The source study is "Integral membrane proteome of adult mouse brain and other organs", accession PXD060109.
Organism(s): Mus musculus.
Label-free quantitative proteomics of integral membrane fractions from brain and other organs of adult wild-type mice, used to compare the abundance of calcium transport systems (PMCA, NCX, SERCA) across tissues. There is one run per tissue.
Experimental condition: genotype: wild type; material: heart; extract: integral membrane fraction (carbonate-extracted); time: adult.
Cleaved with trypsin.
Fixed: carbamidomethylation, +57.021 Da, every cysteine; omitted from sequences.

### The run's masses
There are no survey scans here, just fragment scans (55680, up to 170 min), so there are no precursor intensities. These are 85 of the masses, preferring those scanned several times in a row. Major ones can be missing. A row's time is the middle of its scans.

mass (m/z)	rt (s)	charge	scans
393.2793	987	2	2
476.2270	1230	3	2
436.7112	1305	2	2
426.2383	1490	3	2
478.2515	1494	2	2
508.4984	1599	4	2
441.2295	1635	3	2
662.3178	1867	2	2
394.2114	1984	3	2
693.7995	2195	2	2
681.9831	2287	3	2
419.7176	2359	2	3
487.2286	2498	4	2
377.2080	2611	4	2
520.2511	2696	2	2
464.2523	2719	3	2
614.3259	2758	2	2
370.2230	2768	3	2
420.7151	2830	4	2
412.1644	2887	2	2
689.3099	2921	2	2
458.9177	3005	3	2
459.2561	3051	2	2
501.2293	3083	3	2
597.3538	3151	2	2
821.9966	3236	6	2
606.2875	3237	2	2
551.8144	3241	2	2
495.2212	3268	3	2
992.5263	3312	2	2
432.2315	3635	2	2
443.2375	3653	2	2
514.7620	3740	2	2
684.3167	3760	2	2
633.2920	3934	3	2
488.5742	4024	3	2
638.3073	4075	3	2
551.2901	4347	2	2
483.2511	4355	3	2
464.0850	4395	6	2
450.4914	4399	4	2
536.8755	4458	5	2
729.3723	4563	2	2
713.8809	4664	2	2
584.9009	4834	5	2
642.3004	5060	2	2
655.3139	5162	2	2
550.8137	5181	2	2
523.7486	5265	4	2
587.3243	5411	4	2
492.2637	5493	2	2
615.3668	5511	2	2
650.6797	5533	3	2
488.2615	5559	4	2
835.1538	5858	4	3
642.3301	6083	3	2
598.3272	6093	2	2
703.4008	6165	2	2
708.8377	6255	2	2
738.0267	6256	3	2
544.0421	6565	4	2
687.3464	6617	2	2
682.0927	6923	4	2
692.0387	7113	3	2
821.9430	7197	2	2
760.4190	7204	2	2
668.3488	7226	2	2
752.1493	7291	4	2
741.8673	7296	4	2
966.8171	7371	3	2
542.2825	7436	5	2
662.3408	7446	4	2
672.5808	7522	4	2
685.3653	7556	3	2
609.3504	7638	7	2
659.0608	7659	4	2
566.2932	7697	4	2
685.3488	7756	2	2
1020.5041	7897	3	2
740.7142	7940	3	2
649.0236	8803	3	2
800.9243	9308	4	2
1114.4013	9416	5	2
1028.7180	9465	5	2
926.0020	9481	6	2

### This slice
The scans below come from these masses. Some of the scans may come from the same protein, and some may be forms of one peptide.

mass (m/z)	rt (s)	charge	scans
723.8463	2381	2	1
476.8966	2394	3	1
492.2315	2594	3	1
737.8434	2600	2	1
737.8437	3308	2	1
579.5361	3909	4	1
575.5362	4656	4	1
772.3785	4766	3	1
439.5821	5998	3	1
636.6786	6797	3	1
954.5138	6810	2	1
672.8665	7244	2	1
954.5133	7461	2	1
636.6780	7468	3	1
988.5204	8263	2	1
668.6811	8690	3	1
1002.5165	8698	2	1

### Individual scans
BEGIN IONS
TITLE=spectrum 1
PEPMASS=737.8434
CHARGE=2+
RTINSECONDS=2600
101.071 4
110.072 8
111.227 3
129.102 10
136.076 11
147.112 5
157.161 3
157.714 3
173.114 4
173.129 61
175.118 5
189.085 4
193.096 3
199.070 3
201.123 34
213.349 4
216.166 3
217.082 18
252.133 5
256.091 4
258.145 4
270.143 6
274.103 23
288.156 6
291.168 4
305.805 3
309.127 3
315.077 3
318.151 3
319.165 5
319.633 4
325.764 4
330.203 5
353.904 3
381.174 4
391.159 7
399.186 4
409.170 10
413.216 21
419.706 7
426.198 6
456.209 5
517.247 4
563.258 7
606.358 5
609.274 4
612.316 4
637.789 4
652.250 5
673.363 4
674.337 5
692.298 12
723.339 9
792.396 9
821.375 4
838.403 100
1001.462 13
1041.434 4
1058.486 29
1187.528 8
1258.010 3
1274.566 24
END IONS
Leading candidate: SLSEGYPT[+27.9949]AQHEK
Match confidence: highly likely
Other contenders: none found
Source protein: Very long-chain specific acyl-CoA dehydrogenase, mitochondrial (Acadvl, P50544)
Peak identities: 147.112 y1 +K; 413.216 y3 +HE; 612.316 y5 +AQ; 838.403 y7 +PT[+27.9949]; 419.706 y7^2; 1001.462 y8 +Y; 1058.486 y9 +G; 1187.528 y10 +E; 1274.566 y11 +S; 637.789 y11^2; 201.123 b2 +SL; 288.156 b3 +S; 129.102 y1-H2O; 258.145 y2-H2O; 723.339 y6-H2O; 821.375 y7-NH3; 270.143 b3-H2O; 399.186 b4-H2O; 456.209 b5-H2O; 173.129 a2; 199.070 int. SE-H2O; 217.082 int. SE; 256.091 int. SEG-H2O; 274.103 int. SEG; 426.198 int. PT[+27.9949]AQ; 563.258 int. PT[+27.9949]AQH; 692.298 int. PT[+27.9949]AQHE; 101.071 imm Q; 110.072 imm H; 136.076 imm Y

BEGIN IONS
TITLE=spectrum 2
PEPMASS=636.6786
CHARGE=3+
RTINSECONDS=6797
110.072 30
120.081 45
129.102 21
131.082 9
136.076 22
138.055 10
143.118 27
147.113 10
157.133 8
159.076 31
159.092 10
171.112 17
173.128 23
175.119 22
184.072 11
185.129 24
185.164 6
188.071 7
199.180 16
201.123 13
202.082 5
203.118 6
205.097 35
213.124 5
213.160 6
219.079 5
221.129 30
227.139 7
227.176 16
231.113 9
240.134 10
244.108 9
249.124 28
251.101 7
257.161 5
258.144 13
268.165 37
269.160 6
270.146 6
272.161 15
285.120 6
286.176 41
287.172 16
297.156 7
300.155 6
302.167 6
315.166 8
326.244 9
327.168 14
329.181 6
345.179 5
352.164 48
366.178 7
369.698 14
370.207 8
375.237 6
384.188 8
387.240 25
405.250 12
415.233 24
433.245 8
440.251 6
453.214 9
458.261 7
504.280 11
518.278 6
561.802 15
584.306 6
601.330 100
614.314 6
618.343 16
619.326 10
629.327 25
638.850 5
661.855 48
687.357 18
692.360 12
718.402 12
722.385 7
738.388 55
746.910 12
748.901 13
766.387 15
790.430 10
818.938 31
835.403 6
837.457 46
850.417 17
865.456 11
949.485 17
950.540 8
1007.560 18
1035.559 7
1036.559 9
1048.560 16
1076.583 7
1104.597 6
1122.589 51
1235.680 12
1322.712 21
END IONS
Leading candidate: TGIGSGLSLS[+27.9949]GIVHPELSR
Match confidence: highly likely
Other contenders: none found
Source protein: Very long-chain specific acyl-CoA dehydrogenase, mitochondrial (Acadvl, P50544)
Peak identities: 175.119 y1 +R; 375.237 y3 +LS; 504.280 y4 +E; 601.330 y5 +P; 738.388 y6 +H; 369.698 y6^2; 837.457 y7 +V; 950.540 y8 +I; 1007.560 y9 +G; 1122.589 y10 +S[+27.9949]; 561.802 y10^2; 1235.680 y11 +L; 618.343 y11^2; 1322.712 y12 +S; 661.855 y12^2; 718.402 y13^2 +L; 746.910 y14^2 +G; 790.430 y15^2 +S; 818.938 y16^2 +G; 159.076 b2 +TG; 272.161 b3 +I; 329.181 b4 +G; 584.306 y5-NH3; 1104.597 y10-H2O; 131.082 a2; 184.072 int. GSG-H2O; 202.082 int. GSG; 240.134 int. IGS-H2O; 258.144 int. IGS; 315.166 int. GIGS; 345.179 int. SGLS; 110.072 imm H

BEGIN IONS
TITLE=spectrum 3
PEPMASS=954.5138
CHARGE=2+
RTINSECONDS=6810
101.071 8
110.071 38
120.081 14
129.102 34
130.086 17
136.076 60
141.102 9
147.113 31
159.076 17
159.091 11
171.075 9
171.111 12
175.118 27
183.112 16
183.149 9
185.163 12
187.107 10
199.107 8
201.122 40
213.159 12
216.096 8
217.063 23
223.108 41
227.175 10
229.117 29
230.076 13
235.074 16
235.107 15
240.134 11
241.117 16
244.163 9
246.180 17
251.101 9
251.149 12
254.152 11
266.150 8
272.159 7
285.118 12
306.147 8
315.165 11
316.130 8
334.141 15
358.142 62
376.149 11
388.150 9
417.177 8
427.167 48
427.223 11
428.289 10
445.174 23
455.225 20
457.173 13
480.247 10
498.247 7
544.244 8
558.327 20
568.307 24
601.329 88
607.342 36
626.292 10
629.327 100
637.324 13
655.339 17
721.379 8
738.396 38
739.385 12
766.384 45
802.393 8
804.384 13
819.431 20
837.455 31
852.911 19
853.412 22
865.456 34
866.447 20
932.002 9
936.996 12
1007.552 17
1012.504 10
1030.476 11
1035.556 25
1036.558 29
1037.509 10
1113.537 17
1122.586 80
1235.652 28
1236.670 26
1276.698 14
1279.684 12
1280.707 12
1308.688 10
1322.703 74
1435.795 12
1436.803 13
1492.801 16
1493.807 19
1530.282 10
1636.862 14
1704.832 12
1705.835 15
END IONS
Same neutral mass as scan 2, in a different charge state and at about the same time. A modification may sit on another residue here, which would move the fragments between the two sites. Recurring here: that scan's b2, b3, y1, y10 and y12.
Leading candidate: TGIGSGLSLSGIVHPELS[+27.9949]R
Match confidence: more likely than not
Other contenders: TGIGSGLSLS[+27.9949]GIVHPELSR [less likely]
Source protein: Very long-chain specific acyl-CoA dehydrogenase, mitochondrial (Acadvl, P50544)
Peak identities (first sequence): 175.118 y1 +R; 629.327 y5; 766.384 y6 +H; 865.456 y7 +V; 1035.556 y9 +GI; 1122.586 y10 +S; 1322.703 y12 +SL; 1435.795 y13 +L; 1492.801 y14 +G; 1636.862 y16 +GS; 159.076 b2 +TG; 272.159 b3 +I; 1279.684 b14; 738.396 y14-NH3^2; 254.152 b3-H2O; 455.225 b6-H2O; 568.307 b7-H2O; 655.339 b8-H2O; 244.163 a3; 315.165 int. GIGS; 110.071 imm H; 1036.558 y9 M+1; 1436.803 y13 M+1; 1493.807 y14 M+1

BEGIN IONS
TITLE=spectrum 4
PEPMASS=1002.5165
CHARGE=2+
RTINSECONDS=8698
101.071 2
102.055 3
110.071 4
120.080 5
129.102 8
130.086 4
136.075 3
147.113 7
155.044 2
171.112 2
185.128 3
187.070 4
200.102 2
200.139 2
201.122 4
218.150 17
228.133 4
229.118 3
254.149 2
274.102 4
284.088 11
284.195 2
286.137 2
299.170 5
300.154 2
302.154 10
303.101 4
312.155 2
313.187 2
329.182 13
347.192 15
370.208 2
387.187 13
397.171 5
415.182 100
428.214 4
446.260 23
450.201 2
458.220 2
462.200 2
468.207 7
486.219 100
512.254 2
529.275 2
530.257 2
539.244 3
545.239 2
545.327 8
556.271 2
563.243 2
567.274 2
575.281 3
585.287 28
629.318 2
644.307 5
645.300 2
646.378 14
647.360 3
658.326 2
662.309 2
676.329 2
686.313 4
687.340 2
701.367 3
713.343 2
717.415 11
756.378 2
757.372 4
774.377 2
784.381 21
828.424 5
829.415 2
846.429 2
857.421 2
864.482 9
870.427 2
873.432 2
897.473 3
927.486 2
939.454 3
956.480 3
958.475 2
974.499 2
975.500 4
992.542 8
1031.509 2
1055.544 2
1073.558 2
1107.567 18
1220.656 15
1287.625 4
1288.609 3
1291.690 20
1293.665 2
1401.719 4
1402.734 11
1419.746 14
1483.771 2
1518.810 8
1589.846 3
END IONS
Leading candidate: [+27.9949]-SGELAVQALDQFATVVEAK
Match confidence: about even
Other contenders: S[+27.9949]GELAVQALDQFATVVEAK [less likely]
Source protein: Very long-chain specific acyl-CoA dehydrogenase, mitochondrial (Acadvl, P50544)
Peak identities (first sequence): 147.113 y1 +K; 218.150 y2 +A; 347.192 y3 +E; 446.260 y4 +V; 545.327 y5 +V; 646.378 y6 +T; 717.415 y7 +A; 864.482 y8 +F; 992.542 y9 +Q; 1107.567 y10 +D; 1220.656 y11 +L; 1291.690 y12 +A; 1419.746 y13 +Q; 1518.810 y14 +V; 1589.846 y15 +A; 415.182 b4; 486.219 b5 +A; 585.287 b6 +V; 713.343 b7 +Q; 784.381 b8 +A; 897.473 b9 +L; 1287.625 b12 +DQF; 129.102 y1-H2O; 130.086 y1-NH3; 200.139 y2-H2O; 201.122 y2-NH3; 329.182 y3-H2O; 975.500 y9-NH3; 1401.719 y13-H2O; 1402.734 y13-NH3; 701.367 y13-H2O^2; 155.044 b2-H2O; 284.088 b3-H2O; 397.171 b4-H2O; 468.207 b5-H2O; 567.274 b6-H2O; 274.102 a3; 387.187 a4; 458.220 a5; 171.112 int. AV; 185.128 int. LA; 187.070 int. GE; 200.102 int. QA; 228.133 int. VQ; 229.118 int. LD; 284.195 int. LAV; 299.170 int. AVQ; 300.154 int. GEL; 313.187 int. QAL; 370.208 int. AVQA; 428.214 int. QALD; 462.200 int. DQFA; 101.071 imm Q; 102.055 imm E; 120.080 imm F

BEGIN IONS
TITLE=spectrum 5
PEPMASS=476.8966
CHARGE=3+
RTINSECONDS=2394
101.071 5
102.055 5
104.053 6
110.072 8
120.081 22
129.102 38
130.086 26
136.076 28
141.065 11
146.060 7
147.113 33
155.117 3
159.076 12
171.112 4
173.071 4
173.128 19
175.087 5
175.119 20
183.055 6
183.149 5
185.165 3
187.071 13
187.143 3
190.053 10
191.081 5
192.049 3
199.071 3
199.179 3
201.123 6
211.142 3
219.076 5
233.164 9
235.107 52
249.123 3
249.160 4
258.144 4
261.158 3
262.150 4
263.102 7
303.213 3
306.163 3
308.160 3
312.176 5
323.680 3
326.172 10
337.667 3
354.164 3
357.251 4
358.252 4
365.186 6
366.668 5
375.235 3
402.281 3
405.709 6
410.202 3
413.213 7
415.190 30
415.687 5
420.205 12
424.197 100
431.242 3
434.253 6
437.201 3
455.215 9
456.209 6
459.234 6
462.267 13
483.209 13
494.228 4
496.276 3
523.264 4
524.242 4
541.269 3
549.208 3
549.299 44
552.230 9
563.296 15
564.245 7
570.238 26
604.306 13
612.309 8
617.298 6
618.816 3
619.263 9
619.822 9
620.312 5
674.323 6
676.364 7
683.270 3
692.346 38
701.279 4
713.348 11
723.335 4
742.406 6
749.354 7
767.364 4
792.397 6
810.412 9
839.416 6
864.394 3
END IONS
Compared with scan 1, the neutral mass is about 46.00 Da lighter. Shared peaks include that scan's b2, y1, y3 and y5.
Leading candidate: SLS[-18.0106]EGYPTAQHEK
Match confidence: about even
Other contenders: SLSE[-18.0106]GYPTAQHEK [less likely]
Source protein: Very long-chain specific acyl-CoA dehydrogenase, mitochondrial (Acadvl, P50544)
Peak identities (first sequence): 147.113 y1 +K; 413.213 y3 +HE; 541.269 y4 +Q; 612.309 y5 +A; 713.348 y6 +T; 810.412 y7 +P; 405.709 y7^2; 201.123 b2 +SL; 456.209 b5 +S[-18.0106]EG; 619.263 b6 +Y; 129.102 y1-H2O; 130.086 y1-NH3; 258.144 y2-H2O; 523.264 y4-H2O; 524.242 y4-NH3; 792.397 y7-H2O; 173.128 a2; 101.071 imm Q; 102.055 imm E; 110.072 imm H; 136.076 imm Y

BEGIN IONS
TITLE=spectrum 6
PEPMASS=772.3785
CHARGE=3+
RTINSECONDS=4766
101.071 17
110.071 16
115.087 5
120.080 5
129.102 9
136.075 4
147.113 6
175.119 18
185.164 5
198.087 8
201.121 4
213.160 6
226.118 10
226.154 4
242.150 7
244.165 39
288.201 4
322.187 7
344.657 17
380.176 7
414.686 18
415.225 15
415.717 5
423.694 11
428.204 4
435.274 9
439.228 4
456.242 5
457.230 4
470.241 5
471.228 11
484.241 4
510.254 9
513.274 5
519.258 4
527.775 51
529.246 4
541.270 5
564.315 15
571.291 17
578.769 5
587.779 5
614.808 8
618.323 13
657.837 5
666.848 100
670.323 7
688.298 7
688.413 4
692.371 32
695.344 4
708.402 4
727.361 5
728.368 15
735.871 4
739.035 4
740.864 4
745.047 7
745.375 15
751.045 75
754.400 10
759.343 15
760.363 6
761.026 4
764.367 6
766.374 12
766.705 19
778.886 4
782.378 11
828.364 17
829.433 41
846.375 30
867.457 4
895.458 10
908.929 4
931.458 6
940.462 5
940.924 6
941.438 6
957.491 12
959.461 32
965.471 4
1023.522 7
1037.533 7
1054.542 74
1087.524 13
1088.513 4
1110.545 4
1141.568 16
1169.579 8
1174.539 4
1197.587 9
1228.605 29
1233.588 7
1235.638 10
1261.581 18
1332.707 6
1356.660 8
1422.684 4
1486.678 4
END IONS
Leading candidate: [+27.9949]-IRENM[+15.9949]ASLQSSPQHQELFR
Match confidence: more likely than not
Other contenders: none found
Source protein: Very long-chain specific acyl-CoA dehydrogenase, mitochondrial (Acadvl, P50544), if the peptide is right
Peak identities: 175.119 y1 +R; 322.187 y2 +F; 435.274 y3 +L; 564.315 y4 +E; 692.371 y5 +Q; 829.433 y6 +H; 415.225 y6^2; 957.491 y7 +Q; 1054.542 y8 +P; 527.775 y8^2; 1141.568 y9 +S; 571.291 y9^2; 1228.605 y10 +S; 614.808 y10^2; 1356.660 y11 +Q; 778.886 y13^2 +SL; 541.270 b4; 688.298 b5 +M[+15.9949]; 344.657 b5^2; 759.343 b6 +A; 380.176 b6^2; 846.375 b7 +S; 423.694 b7^2; 959.461 b8 +L; 1087.524 b9 +Q; 1174.539 b10 +S; 587.779 b10^2; 1261.581 b11 +S; 1486.678 b13 +PQ; 940.924 b16^2 +HQE; 940.462 y7-NH3; 470.241 y7-H2O^2; 519.258 y8-NH3^2; 670.323 y11-NH3^2; 695.344 b6-CH4SO; 782.378 b7-CH4SO; 828.364 b7-H2O; 414.686 b7-H2O^2; 895.458 b8-CH4SO; 941.438 b8-H2O; 471.228 b8-H2O^2; 1023.522 b9-CH4SO; 1110.545 b10-CH4SO; 578.769 b10-H2O^2; 1197.587 b11-CH4SO; 513.274 a4; 1233.588 a11; 751.045 parent-CH4SO^3; 766.374 parent-H2O^3; 766.705 parent-NH3^3; 201.121 int. SL; 226.118 int. PQ; 242.150 int. LQ; 101.071 imm Q; 110.071 imm H; 120.080 imm F

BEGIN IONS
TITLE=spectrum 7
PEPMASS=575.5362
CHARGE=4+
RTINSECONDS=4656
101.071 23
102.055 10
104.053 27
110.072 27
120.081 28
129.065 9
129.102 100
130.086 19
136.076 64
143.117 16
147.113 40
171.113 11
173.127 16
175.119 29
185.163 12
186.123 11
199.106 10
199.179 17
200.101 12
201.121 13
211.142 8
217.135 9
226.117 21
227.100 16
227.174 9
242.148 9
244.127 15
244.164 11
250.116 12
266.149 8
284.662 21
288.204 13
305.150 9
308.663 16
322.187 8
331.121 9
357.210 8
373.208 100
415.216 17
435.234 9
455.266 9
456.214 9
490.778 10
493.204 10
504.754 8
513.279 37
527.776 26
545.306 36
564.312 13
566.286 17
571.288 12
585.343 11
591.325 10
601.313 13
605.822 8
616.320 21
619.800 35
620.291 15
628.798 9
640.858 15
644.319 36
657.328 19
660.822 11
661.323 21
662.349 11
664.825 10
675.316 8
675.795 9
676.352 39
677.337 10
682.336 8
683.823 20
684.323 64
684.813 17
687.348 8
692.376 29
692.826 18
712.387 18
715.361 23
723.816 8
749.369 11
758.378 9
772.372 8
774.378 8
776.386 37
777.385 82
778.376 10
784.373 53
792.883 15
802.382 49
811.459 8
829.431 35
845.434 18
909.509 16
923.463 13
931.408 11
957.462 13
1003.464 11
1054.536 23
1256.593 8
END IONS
Leading candidate: IRENMASLQS[+27.9949]SPQHQELFR
Match confidence: highly likely
Other contenders: IRENMASLQSS[+27.9949]PQHQELFR [less likely]
Source protein: Very long-chain specific acyl-CoA dehydrogenase, mitochondrial (Acadvl, P50544)
Peak identities (first sequence): 175.119 y1 +R; 322.187 y2 +F; 564.312 y4 +EL; 692.376 y5 +Q; 829.431 y6 +H; 415.216 y6^2; 1054.536 y8 +PQ; 527.776 y8^2; 571.288 y9^2 +S; 1256.593 y10 +S[+27.9949]; 628.798 y10^2; 692.826 y11^2 +Q; 749.369 y12^2 +L; 792.883 y13^2 +S; 513.279 b4; 644.319 b5 +M; 715.361 b6 +A; 802.382 b7 +S; 619.800 y10-H2O^2; 620.291 y10-NH3^2; 683.823 y11-H2O^2; 684.323 y11-NH3^2; 784.373 b7-H2O; 616.320 a5; 331.121 int. QS[+27.9949]S; 101.071 imm Q; 102.055 imm E; 104.053 imm M; 110.072 imm H; 120.081 imm F

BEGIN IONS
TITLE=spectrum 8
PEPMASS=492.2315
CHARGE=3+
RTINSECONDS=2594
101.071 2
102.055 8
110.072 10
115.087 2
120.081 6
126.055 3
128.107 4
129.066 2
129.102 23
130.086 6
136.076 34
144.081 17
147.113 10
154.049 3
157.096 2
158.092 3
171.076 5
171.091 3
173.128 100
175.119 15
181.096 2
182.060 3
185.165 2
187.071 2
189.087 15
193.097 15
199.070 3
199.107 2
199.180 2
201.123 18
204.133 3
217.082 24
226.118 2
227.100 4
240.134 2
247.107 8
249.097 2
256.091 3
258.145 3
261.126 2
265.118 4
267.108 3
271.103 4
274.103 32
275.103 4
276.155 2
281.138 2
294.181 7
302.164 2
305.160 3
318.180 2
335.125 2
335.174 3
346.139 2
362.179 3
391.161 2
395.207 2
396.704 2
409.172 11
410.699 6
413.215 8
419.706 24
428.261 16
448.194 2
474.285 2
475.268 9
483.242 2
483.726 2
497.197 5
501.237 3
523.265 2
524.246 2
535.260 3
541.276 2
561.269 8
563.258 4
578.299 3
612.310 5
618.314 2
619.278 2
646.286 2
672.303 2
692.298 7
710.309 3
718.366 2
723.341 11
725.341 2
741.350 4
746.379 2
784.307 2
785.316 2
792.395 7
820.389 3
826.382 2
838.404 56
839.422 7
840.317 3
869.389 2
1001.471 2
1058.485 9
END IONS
The same neutral mass as scan 1, in a different charge state and at about the same time. Shared peaks include that scan's b2, y1, y3, y5, y7, y7^2, y8 and y9.
Leading candidate: SLSEGYPT[+27.9949]AQHEK
Match confidence: highly likely
Other contenders: none found
Source protein: Very long-chain specific acyl-CoA dehydrogenase, mitochondrial (Acadvl, P50544)
Peak identities: 147.113 y1 +K; 276.155 y2 +E; 413.215 y3 +H; 541.276 y4 +Q; 612.310 y5 +A; 741.350 y6 +T[+27.9949]; 838.404 y7 +P; 419.706 y7^2; 1001.471 y8 +Y; 501.237 y8^2; 1058.485 y9 +G; 201.123 b2 +SL; 129.102 y1-H2O; 130.086 y1-NH3; 258.145 y2-H2O; 395.207 y3-H2O; 523.265 y4-H2O; 524.246 y4-NH3; 723.341 y6-H2O; 820.389 y7-H2O; 410.699 y7-H2O^2; 619.278 b6-H2O; 173.128 a2; 187.071 int. EG; 189.087 int. SE-CO; 199.070 int. SE-H2O; 199.107 int. PT[+27.9949]-CO; 217.082 int. SE; 227.100 int. PT[+27.9949]; 249.097 int. HE-H2O; 256.091 int. SEG-H2O; 261.126 int. YP; 267.108 int. HE; 274.103 int. SEG; 563.258 int. PT[+27.9949]AQH; 692.298 int. PT[+27.9949]AQHE; 101.071 imm Q; 102.055 imm E; 110.072 imm H; 136.076 imm Y

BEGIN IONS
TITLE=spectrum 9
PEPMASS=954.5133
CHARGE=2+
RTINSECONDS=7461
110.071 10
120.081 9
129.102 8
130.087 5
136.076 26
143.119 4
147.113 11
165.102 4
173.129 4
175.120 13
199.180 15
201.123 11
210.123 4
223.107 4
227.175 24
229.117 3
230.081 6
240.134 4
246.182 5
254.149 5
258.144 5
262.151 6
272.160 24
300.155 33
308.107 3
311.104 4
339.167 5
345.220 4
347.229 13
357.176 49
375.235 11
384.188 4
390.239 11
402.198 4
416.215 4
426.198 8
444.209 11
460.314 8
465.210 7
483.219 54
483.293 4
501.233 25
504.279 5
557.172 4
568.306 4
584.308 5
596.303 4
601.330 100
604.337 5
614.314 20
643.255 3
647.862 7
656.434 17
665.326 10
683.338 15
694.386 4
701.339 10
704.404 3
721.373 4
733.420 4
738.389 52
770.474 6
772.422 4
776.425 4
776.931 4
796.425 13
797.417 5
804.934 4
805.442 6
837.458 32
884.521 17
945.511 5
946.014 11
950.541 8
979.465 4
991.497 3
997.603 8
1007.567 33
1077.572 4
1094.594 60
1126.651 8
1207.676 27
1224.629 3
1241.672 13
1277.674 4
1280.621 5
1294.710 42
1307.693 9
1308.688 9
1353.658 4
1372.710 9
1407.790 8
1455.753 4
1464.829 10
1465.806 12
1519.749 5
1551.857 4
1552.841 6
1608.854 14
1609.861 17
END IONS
Same neutral mass as scan 2, at another charge, but 11 min later. A modification may sit on another residue here, which would move the fragments between the two sites. The peaks in common include scan 2's y1, y3, y4, y5, y6, y7, y8 and y9.
Leading candidate: [+27.9949]-TGIGSGLSLSGIVHPELSR
Match confidence: more likely than not
Other contenders: T[+27.9949]GIGSGLSLSGIVHPELSR [less likely]
Source protein: Very long-chain specific acyl-CoA dehydrogenase, mitochondrial (Acadvl, P50544)
Peak identities (first sequence): 175.120 y1 +R; 262.151 y2 +S; 375.235 y3 +L; 504.279 y4 +E; 601.330 y5 +P; 738.389 y6 +H; 837.458 y7 +V; 950.541 y8 +I; 1007.567 y9 +G; 1094.594 y10 +S; 1207.676 y11 +L; 604.337 y11^2; 1294.710 y12 +S; 647.862 y12^2; 1407.790 y13 +L; 704.404 y13^2; 1464.829 y14 +G; 1551.857 y15 +S; 776.425 y15^2; 1608.854 y16 +G; 804.934 y16^2; 300.155 b3 +[+27.9949]-TGI; 357.176 b4 +G; 444.209 b5 +S; 501.233 b6 +G; 614.314 b7 +L; 701.339 b8 +S; 1307.693 b14; 584.308 y5-NH3; 721.373 y6-NH3; 1077.572 y10-NH3; 1277.674 y12-NH3; 339.167 b4-H2O; 426.198 b5-H2O; 483.219 b6-H2O; 596.303 b7-H2O; 683.338 b8-H2O; 796.425 b9-H2O; 272.160 a3; 416.215 a5; 945.511 parent-H2O^2; 946.014 parent-NH3^2; 173.129 int. LS-CO; 201.123 int. LS; 240.134 int. IGS-H2O; 258.144 int. IGS; 110.071 imm H; 776.931 y15^2 M+1; 805.442 y16^2 M+1; 1308.688 b14 M+1; 1609.861 y16 M+1

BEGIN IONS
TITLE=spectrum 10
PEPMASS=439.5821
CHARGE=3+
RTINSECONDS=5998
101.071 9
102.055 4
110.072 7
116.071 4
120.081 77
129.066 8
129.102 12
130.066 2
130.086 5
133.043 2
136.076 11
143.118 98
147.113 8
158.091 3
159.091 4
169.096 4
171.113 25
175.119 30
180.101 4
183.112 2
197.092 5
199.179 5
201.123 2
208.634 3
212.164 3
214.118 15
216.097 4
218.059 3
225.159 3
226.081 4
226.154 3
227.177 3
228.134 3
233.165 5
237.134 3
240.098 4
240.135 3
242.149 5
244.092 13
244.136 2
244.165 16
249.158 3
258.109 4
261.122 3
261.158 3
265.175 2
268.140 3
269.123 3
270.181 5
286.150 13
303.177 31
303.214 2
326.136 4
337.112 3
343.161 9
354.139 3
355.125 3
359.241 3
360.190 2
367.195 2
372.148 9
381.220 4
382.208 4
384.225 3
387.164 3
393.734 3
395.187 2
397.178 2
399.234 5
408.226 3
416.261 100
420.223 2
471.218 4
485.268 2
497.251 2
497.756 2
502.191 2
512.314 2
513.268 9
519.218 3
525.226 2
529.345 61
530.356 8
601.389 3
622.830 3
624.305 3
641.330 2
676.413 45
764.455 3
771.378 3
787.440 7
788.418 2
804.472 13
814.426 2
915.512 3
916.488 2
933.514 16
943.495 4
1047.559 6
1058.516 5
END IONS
Leading candidate: GIVNEQFLLQR
Match confidence: almost certain
Other contenders: none found
Source protein: Very long-chain specific acyl-CoA dehydrogenase, mitochondrial (Acadvl, P50544)
Peak identities: 175.119 y1 +R; 303.177 y2 +Q; 416.261 y3 +L; 208.634 y3^2; 529.345 y4 +L; 265.175 y4^2; 676.413 y5 +F; 804.472 y6 +Q; 933.514 y7 +E; 1047.559 y8 +N; 171.113 b2 +GI; 270.181 b3 +V; 384.225 b4 +N; 513.268 b5 +E; 641.330 b6 +Q; 158.091 y1-NH3; 286.150 y2-NH3; 399.234 y3-NH3; 512.314 y4-NH3; 787.440 y6-NH3; 915.512 y7-H2O; 916.488 y7-NH3; 367.195 b4-NH3; 624.305 b6-NH3; 143.118 a2; 485.268 a5; 199.179 int. LL-CO; 214.118 int. VN; 216.097 int. NE-CO; 226.081 int. NE-H2O; 227.177 int. LL; 233.165 int. FL-CO; 240.098 int. EQ-H2O; 242.149 int. LQ; 244.092 int. NE; 258.109 int. EQ; 261.158 int. FL; 343.161 int. VNE; 354.139 int. NEQ-H2O; 372.148 int. NEQ; 471.218 int. VNEQ; 519.218 int. NEQF; 101.071 imm Q; 102.055 imm E; 120.081 imm F

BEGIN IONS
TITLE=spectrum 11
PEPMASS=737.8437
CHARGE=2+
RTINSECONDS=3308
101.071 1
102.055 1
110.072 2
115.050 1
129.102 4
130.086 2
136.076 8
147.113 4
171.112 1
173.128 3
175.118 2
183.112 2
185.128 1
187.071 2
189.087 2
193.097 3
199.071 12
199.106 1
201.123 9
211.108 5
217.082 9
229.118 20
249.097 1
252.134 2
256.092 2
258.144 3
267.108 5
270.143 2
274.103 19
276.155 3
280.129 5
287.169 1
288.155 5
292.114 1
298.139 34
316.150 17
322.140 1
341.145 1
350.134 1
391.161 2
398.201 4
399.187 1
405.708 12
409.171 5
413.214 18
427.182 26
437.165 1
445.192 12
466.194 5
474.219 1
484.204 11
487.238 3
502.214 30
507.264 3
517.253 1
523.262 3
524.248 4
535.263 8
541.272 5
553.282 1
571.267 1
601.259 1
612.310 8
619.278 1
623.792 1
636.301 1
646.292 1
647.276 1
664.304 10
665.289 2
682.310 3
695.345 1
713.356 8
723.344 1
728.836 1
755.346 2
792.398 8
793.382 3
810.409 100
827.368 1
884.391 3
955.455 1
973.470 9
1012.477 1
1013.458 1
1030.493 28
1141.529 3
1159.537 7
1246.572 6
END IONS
The same neutral mass as scan 8, at another charge, but 12 min later. A modification may sit on another residue here, which would move the fragments between the two sites. Recurring here: that scan's y1, y2, y3, y4 and y5.
Leading candidate: [+27.9949]-SLSEGYPTAQHEK
Match confidence: more likely than not
Other contenders: S[+27.9949]LSEGYPTAQHEK [less likely]
Source protein: Very long-chain specific acyl-CoA dehydrogenase, mitochondrial (Acadvl, P50544)
Peak identities (first sequence): 147.113 y1 +K; 276.155 y2 +E; 413.214 y3 +H; 541.272 y4 +Q; 612.310 y5 +A; 713.356 y6 +T; 810.409 y7 +P; 405.708 y7^2; 973.470 y8 +Y; 487.238 y8^2; 1030.493 y9 +G; 1159.537 y10 +E; 1246.572 y11 +S; 623.792 y11^2; 229.118 b2 +[+27.9949]-SL; 316.150 b3 +S; 445.192 b4 +E; 502.214 b5 +G; 129.102 y1-H2O; 130.086 y1-NH3; 258.144 y2-H2O; 523.262 y4-H2O; 524.248 y4-NH3; 695.345 y6-H2O; 792.398 y7-H2O; 793.382 y7-NH3; 955.455 y8-H2O; 1012.477 y9-H2O; 1013.458 y9-NH3; 1141.529 y10-H2O; 571.267 y10-H2O^2; 211.108 b2-H2O; 298.139 b3-H2O; 427.182 b4-H2O; 484.204 b5-H2O; 201.123 a2; 288.155 a3; 474.219 a5; 728.836 parent-H2O^2; 171.112 int. PT-CO; 187.071 int. EG; 189.087 int. SE-CO; 199.071 int. SE-H2O; 199.106 int. PT; 217.082 int. SE; 249.097 int. HE-H2O; 252.134 int. PTA-H2O; 256.092 int. SEG-H2O; 267.108 int. HE; 270.143 int. PTA; 274.103 int. SEG; 350.134 int. EGY; 398.201 int. PTAQ; 437.165 int. SEGY; 535.263 int. PTAQH; 664.304 int. PTAQHE; 101.071 imm Q; 102.055 imm E; 110.072 imm H; 136.076 imm Y

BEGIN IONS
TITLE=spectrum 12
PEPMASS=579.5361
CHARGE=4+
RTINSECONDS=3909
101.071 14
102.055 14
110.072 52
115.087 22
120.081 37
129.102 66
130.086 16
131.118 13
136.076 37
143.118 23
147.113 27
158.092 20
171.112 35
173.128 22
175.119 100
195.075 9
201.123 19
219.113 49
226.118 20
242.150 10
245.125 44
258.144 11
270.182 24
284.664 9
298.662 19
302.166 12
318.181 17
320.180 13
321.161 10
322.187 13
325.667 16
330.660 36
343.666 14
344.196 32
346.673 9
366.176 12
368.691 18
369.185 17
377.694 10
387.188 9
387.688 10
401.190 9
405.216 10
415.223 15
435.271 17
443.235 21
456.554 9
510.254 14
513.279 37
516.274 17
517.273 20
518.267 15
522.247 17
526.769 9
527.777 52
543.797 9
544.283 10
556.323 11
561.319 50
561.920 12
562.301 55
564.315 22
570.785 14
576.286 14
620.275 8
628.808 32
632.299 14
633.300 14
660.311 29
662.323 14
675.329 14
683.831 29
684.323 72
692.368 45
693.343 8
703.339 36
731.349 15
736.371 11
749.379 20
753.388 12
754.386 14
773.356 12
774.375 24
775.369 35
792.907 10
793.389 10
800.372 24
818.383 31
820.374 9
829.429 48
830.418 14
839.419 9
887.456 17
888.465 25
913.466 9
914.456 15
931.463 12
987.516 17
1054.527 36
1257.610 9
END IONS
Leading candidate: IRENM[+15.9949]ASLQS[+27.9949]SPQHQELFR
Match confidence: about even
Other contenders: IRENM[+15.9949]ASLQSS[+27.9949]PQHQELFR [about even]
Source protein: Very long-chain specific acyl-CoA dehydrogenase, mitochondrial (Acadvl, P50544)
Peak identities (first sequence): 175.119 y1 +R; 322.187 y2 +F; 435.271 y3 +L; 564.315 y4 +E; 692.368 y5 +Q; 829.429 y6 +H; 415.223 y6^2; 1054.527 y8 +PQ; 527.777 y8^2; 628.808 y10^2 +S[+27.9949]S; 749.379 y12^2 +LQ; 792.907 y13^2 +S; 513.279 b4; 660.311 b5 +M[+15.9949]; 330.660 b5^2; 731.349 b6 +A; 366.176 b6^2; 818.383 b7 +S; 931.463 b8 +L; 158.092 y1-NH3; 683.831 y11-H2O^2; 684.323 y11-NH3^2; 754.386 b7-CH4SO; 800.372 b7-H2O; 913.466 b8-H2O; 914.456 b8-NH3; 620.275 int. PQHQE; 101.071 imm Q; 102.055 imm E; 110.072 imm H; 120.081 imm F

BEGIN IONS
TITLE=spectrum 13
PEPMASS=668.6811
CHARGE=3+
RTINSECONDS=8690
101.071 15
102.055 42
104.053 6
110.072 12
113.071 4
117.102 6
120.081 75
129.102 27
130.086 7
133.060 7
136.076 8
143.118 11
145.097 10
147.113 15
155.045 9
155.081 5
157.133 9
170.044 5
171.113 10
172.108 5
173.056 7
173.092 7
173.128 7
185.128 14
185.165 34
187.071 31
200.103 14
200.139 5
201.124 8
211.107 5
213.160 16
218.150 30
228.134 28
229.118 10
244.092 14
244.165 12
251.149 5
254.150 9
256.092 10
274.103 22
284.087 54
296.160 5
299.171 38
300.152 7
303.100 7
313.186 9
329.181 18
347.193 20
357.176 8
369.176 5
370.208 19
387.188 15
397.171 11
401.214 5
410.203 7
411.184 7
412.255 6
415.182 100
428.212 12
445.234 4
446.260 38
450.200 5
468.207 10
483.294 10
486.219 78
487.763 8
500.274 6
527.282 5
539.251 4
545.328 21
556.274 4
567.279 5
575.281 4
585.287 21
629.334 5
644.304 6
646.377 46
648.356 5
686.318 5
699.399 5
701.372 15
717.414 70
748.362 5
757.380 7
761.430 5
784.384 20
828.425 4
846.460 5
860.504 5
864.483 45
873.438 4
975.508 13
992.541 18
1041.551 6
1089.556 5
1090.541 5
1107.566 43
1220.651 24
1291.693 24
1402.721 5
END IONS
Leading candidate: S[+27.9949]GELAVQALDQFATVVEAK
Match confidence: about even
Other contenders: [+27.9949]-SGELAVQALDQFATVVEAK [less likely]
Source protein: Very long-chain specific acyl-CoA dehydrogenase, mitochondrial (Acadvl, P50544), if the peptide is right
Peak identities (first sequence): 147.113 y1 +K; 218.150 y2 +A; 347.193 y3 +E; 446.260 y4 +V; 545.328 y5 +V; 646.377 y6 +T; 717.414 y7 +A; 864.483 y8 +F; 992.541 y9 +Q; 1107.566 y10 +D; 1220.651 y11 +L; 1291.693 y12 +A; 173.056 b2 +S[+27.9949]G; 415.182 b4 +EL; 486.219 b5 +A; 585.287 b6 +V; 784.384 b8 +QA; 129.102 y1-H2O; 130.086 y1-NH3; 200.139 y2-H2O; 201.124 y2-NH3; 329.181 y3-H2O; 699.399 y7-H2O; 975.508 y9-NH3; 487.763 y9-H2O^2; 1089.556 y10-H2O; 1090.541 y10-NH3; 1402.721 y13-NH3; 701.372 y13-H2O^2; 155.045 b2-H2O; 284.087 b3-H2O; 397.171 b4-H2O; 468.207 b5-H2O; 567.279 b6-H2O; 274.103 a3; 387.188 a4; 143.118 int. AV-CO; 145.097 int. AT-CO; 155.081 int. AT-H2O; 157.133 int. LA-CO; 171.113 int. AV; 172.108 int. QA-CO; 173.092 int. AT; 185.128 int. LA; 187.071 int. GE; 200.103 int. QA; 228.134 int. VQ; 229.118 int. LD; 244.092 int. DQ; 299.171 int. AVQ; 313.186 int. QAL; 357.176 int. LDQ; 370.208 int. AVQA; 412.255 int. LAVQ; 428.212 int. QALD; 101.071 imm Q; 102.055 imm E; 120.081 imm F

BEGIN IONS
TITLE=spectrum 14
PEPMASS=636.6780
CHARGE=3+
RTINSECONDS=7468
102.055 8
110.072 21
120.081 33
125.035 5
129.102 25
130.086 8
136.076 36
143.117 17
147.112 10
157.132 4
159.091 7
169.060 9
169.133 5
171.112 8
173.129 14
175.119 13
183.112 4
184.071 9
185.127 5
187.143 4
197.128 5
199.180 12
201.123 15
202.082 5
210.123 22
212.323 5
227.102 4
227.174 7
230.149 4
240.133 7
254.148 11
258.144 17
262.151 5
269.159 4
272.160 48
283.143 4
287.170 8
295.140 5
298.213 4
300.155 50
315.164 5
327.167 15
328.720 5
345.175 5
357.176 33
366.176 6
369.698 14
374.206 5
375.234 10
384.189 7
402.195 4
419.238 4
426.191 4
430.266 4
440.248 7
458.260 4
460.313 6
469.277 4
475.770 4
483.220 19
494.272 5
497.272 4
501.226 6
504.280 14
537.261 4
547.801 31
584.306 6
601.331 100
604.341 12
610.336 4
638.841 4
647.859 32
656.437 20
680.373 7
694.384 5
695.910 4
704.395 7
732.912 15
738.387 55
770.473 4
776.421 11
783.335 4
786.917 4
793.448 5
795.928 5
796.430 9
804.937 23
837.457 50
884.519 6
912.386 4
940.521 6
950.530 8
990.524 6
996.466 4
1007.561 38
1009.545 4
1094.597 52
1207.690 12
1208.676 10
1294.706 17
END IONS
Same precursor as scan 2, but 11 min later. A modification may sit on another residue here, which would move the fragments between the two sites. Recurring here: that scan's y3, y4, y5, y6, y6^2, y7, y8 and y9.
Leading candidate: [+27.9949]-TGIGSGLSLSGIVHPELSR
Match confidence: highly likely
Other contenders: none found
Source protein: Very long-chain specific acyl-CoA dehydrogenase, mitochondrial (Acadvl, P50544)
Peak identities: 175.119 y1 +R; 262.151 y2 +S; 375.234 y3 +L; 504.280 y4 +E; 601.331 y5 +P; 738.387 y6 +H; 369.698 y6^2; 837.457 y7 +V; 950.530 y8 +I; 475.770 y8^2; 1007.561 y9 +G; 1094.597 y10 +S; 547.801 y10^2; 1207.690 y11 +L; 604.341 y11^2; 1294.706 y12 +S; 647.859 y12^2; 704.395 y13^2 +L; 732.912 y14^2 +G; 776.421 y15^2 +S; 804.937 y16^2 +G; 300.155 b3 +[+27.9949]-TGI; 357.176 b4 +G; 501.226 b6 +SG; 584.306 y5-NH3; 990.524 y9-NH3; 795.928 y16-H2O^2; 169.060 b2-H2O; 426.191 b5-H2O; 483.220 b6-H2O; 102.055 a1; 272.160 a3; 143.117 int. GI-CO; 171.112 int. GI; 173.129 int. LS-CO; 183.112 int. LS-H2O; 184.071 int. GSG-H2O; 201.123 int. LS; 202.082 int. GSG; 227.102 int. PE; 240.133 int. IGS-H2O; 258.144 int. IGS; 315.164 int. GIGS; 345.175 int. SGLS; 110.072 imm H; 796.430 y16-H2O^2 M+1

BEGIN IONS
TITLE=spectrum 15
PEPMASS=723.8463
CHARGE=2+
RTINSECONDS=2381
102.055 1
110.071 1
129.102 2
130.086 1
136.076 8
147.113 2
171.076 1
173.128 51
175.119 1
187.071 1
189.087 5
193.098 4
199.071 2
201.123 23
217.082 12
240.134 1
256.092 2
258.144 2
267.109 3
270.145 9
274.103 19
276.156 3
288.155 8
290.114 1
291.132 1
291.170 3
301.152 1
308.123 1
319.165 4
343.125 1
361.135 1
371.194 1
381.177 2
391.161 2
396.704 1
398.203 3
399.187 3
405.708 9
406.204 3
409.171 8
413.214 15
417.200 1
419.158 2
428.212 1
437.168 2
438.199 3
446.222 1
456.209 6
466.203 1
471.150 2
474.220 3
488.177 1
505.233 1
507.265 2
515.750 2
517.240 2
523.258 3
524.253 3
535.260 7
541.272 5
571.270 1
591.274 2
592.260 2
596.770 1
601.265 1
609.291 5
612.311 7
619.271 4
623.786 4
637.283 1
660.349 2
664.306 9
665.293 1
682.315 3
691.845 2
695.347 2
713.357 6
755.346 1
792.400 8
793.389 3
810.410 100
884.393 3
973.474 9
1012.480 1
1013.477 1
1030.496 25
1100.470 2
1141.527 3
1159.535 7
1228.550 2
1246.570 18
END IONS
Compared with scan 1, this peptide measures about 27.99 Da lighter. Shared peaks include that scan's b2, b3, y1, y3 and y5. Moved by the same mass, divided by the ion's charge: scan 1's y7 to 810.410, y7^2 to 405.708, y8 to 973.474, y9 to 1030.496, y10 to 1159.535.
Leading candidate: SLSEGYPTAQHEK
Match confidence: almost certain
Other contenders: none found
Source protein: Very long-chain specific acyl-CoA dehydrogenase, mitochondrial (Acadvl, P50544)
Peak identities: 147.113 y1 +K; 276.156 y2 +E; 413.214 y3 +H; 541.272 y4 +Q; 612.311 y5 +A; 713.357 y6 +T; 810.410 y7 +P; 405.708 y7^2; 973.474 y8 +Y; 1030.496 y9 +G; 515.750 y9^2; 1159.535 y10 +E; 1246.570 y11 +S; 623.786 y11^2; 201.123 b2 +SL; 288.155 b3 +S; 417.200 b4 +E; 474.220 b5 +G; 637.283 b6 +Y; 129.102 y1-H2O; 130.086 y1-NH3; 258.144 y2-H2O; 523.258 y4-H2O; 695.347 y6-H2O; 792.400 y7-H2O; 793.389 y7-NH3; 396.704 y7-H2O^2; 1012.480 y9-H2O; 1013.477 y9-NH3; 1141.527 y10-H2O; 571.270 y10-H2O^2; 1228.550 y11-H2O; 270.145 b3-H2O; 399.187 b4-H2O; 456.209 b5-H2O; 619.271 b6-H2O; 173.128 a2; 446.222 a5; 609.291 a6; 187.071 int. EG; 189.087 int. SE-CO; 199.071 int. SE-H2O; 217.082 int. SE; 256.092 int. SEG-H2O; 267.109 int. HE; 274.103 int. SEG; 301.152 int. TAQ; 398.203 int. PTAQ; 437.168 int. SEGY; 466.203 int. AQHE; 535.260 int. PTAQH; 664.306 int. PTAQHE; 102.055 imm E; 110.071 imm H; 136.076 imm Y

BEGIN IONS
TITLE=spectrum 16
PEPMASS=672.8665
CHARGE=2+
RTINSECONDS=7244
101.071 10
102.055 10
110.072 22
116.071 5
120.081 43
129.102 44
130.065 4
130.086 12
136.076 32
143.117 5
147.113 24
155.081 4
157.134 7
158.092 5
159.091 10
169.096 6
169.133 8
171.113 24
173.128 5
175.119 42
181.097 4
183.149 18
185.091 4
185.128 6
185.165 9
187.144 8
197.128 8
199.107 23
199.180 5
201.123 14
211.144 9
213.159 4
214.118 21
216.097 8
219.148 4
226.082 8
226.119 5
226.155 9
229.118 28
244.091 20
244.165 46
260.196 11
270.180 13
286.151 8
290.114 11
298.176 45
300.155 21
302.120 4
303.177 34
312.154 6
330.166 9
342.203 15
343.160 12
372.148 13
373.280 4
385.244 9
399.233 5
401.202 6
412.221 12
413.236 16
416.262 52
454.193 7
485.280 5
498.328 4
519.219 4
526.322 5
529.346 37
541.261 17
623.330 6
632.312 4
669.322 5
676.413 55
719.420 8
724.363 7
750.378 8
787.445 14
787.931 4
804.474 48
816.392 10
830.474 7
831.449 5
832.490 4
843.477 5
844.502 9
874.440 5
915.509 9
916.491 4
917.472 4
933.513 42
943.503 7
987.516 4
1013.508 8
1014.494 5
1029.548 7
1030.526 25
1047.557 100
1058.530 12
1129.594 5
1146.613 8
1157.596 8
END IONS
Compared with scan 10, this peptide measures about 27.99 Da heavier. The peaks in common include that scan's y1, y2, y3, y4, y5, y6, y7 and y8. Shifted by that mass: that scan's b2 to 199.107, b3 to 298.176, b4 to 412.221, b5 to 541.261, b6 to 669.322.
Leading candidate: [+27.9949]-GIVNEQFLLQR
Match confidence: highly likely
Other contenders: none found
Source protein: Very long-chain specific acyl-CoA dehydrogenase, mitochondrial (Acadvl, P50544)
Peak identities: 175.119 y1 +R; 303.177 y2 +Q; 416.262 y3 +L; 529.346 y4 +L; 676.413 y5 +F; 804.474 y6 +Q; 933.513 y7 +E; 1047.557 y8 +N; 199.107 b2 +[+27.9949]-GI; 298.176 b3 +V; 412.221 b4 +N; 541.261 b5 +E; 669.322 b6 +Q; 816.392 b7 +F; 158.092 y1-NH3; 286.151 y2-NH3; 399.233 y3-NH3; 787.445 y6-NH3; 915.509 y7-H2O; 916.491 y7-NH3; 1029.548 y8-H2O; 1030.526 y8-NH3; 1129.594 y9-NH3; 181.097 b2-H2O; 171.113 a2; 270.180 a3; 185.165 int. IV-CO; 213.159 int. IV; 214.118 int. VN; 216.097 int. NE-CO; 226.082 int. NE-H2O; 244.091 int. NE; 343.160 int. VNE; 372.148 int. NEQ; 519.219 int. NEQF; 101.071 imm Q; 102.055 imm E; 120.081 imm F

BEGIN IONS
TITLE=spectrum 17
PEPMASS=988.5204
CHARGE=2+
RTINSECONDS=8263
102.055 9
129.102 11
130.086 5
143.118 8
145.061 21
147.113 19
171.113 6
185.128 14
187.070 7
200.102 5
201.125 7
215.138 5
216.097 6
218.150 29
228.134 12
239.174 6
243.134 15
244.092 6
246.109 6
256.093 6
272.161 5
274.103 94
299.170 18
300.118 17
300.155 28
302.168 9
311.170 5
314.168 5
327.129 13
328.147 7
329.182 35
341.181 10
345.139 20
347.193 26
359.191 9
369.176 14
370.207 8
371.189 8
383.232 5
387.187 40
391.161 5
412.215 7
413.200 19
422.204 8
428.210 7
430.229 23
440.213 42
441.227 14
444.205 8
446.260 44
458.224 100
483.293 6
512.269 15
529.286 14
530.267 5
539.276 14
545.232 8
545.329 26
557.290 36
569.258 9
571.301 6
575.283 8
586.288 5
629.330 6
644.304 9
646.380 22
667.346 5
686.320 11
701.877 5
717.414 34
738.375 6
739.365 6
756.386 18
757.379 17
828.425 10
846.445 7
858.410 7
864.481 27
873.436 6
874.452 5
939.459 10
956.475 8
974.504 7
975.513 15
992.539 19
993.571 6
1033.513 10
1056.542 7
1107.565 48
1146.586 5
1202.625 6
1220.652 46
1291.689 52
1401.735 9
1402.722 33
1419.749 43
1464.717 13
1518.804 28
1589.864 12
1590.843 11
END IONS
Leading candidate: SGELAVQALDQFATVVEAK
Match confidence: almost certain
Other contenders: none found
Source protein: Very long-chain specific acyl-CoA dehydrogenase, mitochondrial (Acadvl, P50544)
Peak identities: 147.113 y1 +K; 218.150 y2 +A; 347.193 y3 +E; 446.260 y4 +V; 545.329 y5 +V; 646.380 y6 +T; 717.414 y7 +A; 864.481 y8 +F; 992.539 y9 +Q; 1107.565 y10 +D; 1220.652 y11 +L; 1291.689 y12 +A; 1419.749 y13 +Q; 1518.804 y14 +V; 1589.864 y15 +A; 145.061 b2 +SG; 274.103 b3 +E; 387.187 b4 +L; 458.224 b5 +A; 557.290 b6 +V; 756.386 b8 +QA; 129.102 y1-H2O; 130.086 y1-NH3; 201.125 y2-NH3; 329.182 y3-H2O; 975.513 y9-NH3; 1401.735 y13-H2O; 1402.722 y13-NH3; 256.093 b3-H2O; 369.176 b4-H2O; 440.213 b5-H2O; 539.276 b6-H2O; 667.346 b7-H2O; 738.375 b8-H2O; 739.365 b8-NH3; 246.109 a3; 359.191 a4; 430.229 a5; 143.118 int. AV-CO; 171.113 int. AV; 185.128 int. LA; 187.070 int. GE; 200.102 int. QA; 215.138 int. EL-CO; 216.097 int. DQ-CO; 228.134 int. VQ; 243.134 int. EL; 244.092 int. DQ; 272.161 int. ATV; 299.170 int. AVQ; 300.155 int. GEL; 370.207 int. AVQA; 391.161 int. DQF; 428.210 int. QALD; 102.055 imm E

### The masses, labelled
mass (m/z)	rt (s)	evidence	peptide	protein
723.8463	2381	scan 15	SLSEGYPTAQHEK	Acadvl
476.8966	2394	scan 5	SLS[-18.0106]EGYPTAQHEK (site uncertain)	Acadvl
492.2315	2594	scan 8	SLSEGYPT[+27.9949]AQHEK	Acadvl
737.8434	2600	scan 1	SLSEGYPT[+27.9949]AQHEK	Acadvl
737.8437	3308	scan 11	[+27.9949]-SLSEGYPTAQHEK (site uncertain)	Acadvl
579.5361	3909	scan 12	IRENM[+15.9949]ASLQS[+27.9949]SPQHQELFR (site uncertain)	Acadvl
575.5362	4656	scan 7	IRENMASLQS[+27.9949]SPQHQELFR (site uncertain)	Acadvl
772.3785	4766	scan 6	[+27.9949]-IRENM[+15.9949]ASLQSSPQHQELFR (uncertain)	Acadvl, if the peptide is right
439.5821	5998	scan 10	GIVNEQFLLQR	Acadvl
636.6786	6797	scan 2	TGIGSGLSLS[+27.9949]GIVHPELSR	Acadvl
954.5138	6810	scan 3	TGIGSGLSLSGIVHPELS[+27.9949]R (site uncertain)	Acadvl
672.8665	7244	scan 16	[+27.9949]-GIVNEQFLLQR	Acadvl
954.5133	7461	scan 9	[+27.9949]-TGIGSGLSLSGIVHPELSR (site uncertain)	Acadvl
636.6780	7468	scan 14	[+27.9949]-TGIGSGLSLSGIVHPELSR	Acadvl
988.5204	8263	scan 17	SGELAVQALDQFATVVEAK	Acadvl
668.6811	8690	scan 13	S[+27.9949]GELAVQALDQFATVVEAK (uncertain)	Acadvl, if the peptide is right
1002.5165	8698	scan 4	[+27.9949]-SGELAVQALDQFATVVEAK (site uncertain)	Acadvl

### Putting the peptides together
- Scans 1, 2, 3, 4, 5, 7, 8, 9, 10, 11, 12, 14, 15, 16 and 17: 5 peptides of Very long-chain specific acyl-CoA dehydrogenase, mitochondrial (Acadvl, P50544). These scans cover residues 514-551, 558-568, 589-601 and 615-633 of its 656 residues. Scans 6 and 13 may belong here too.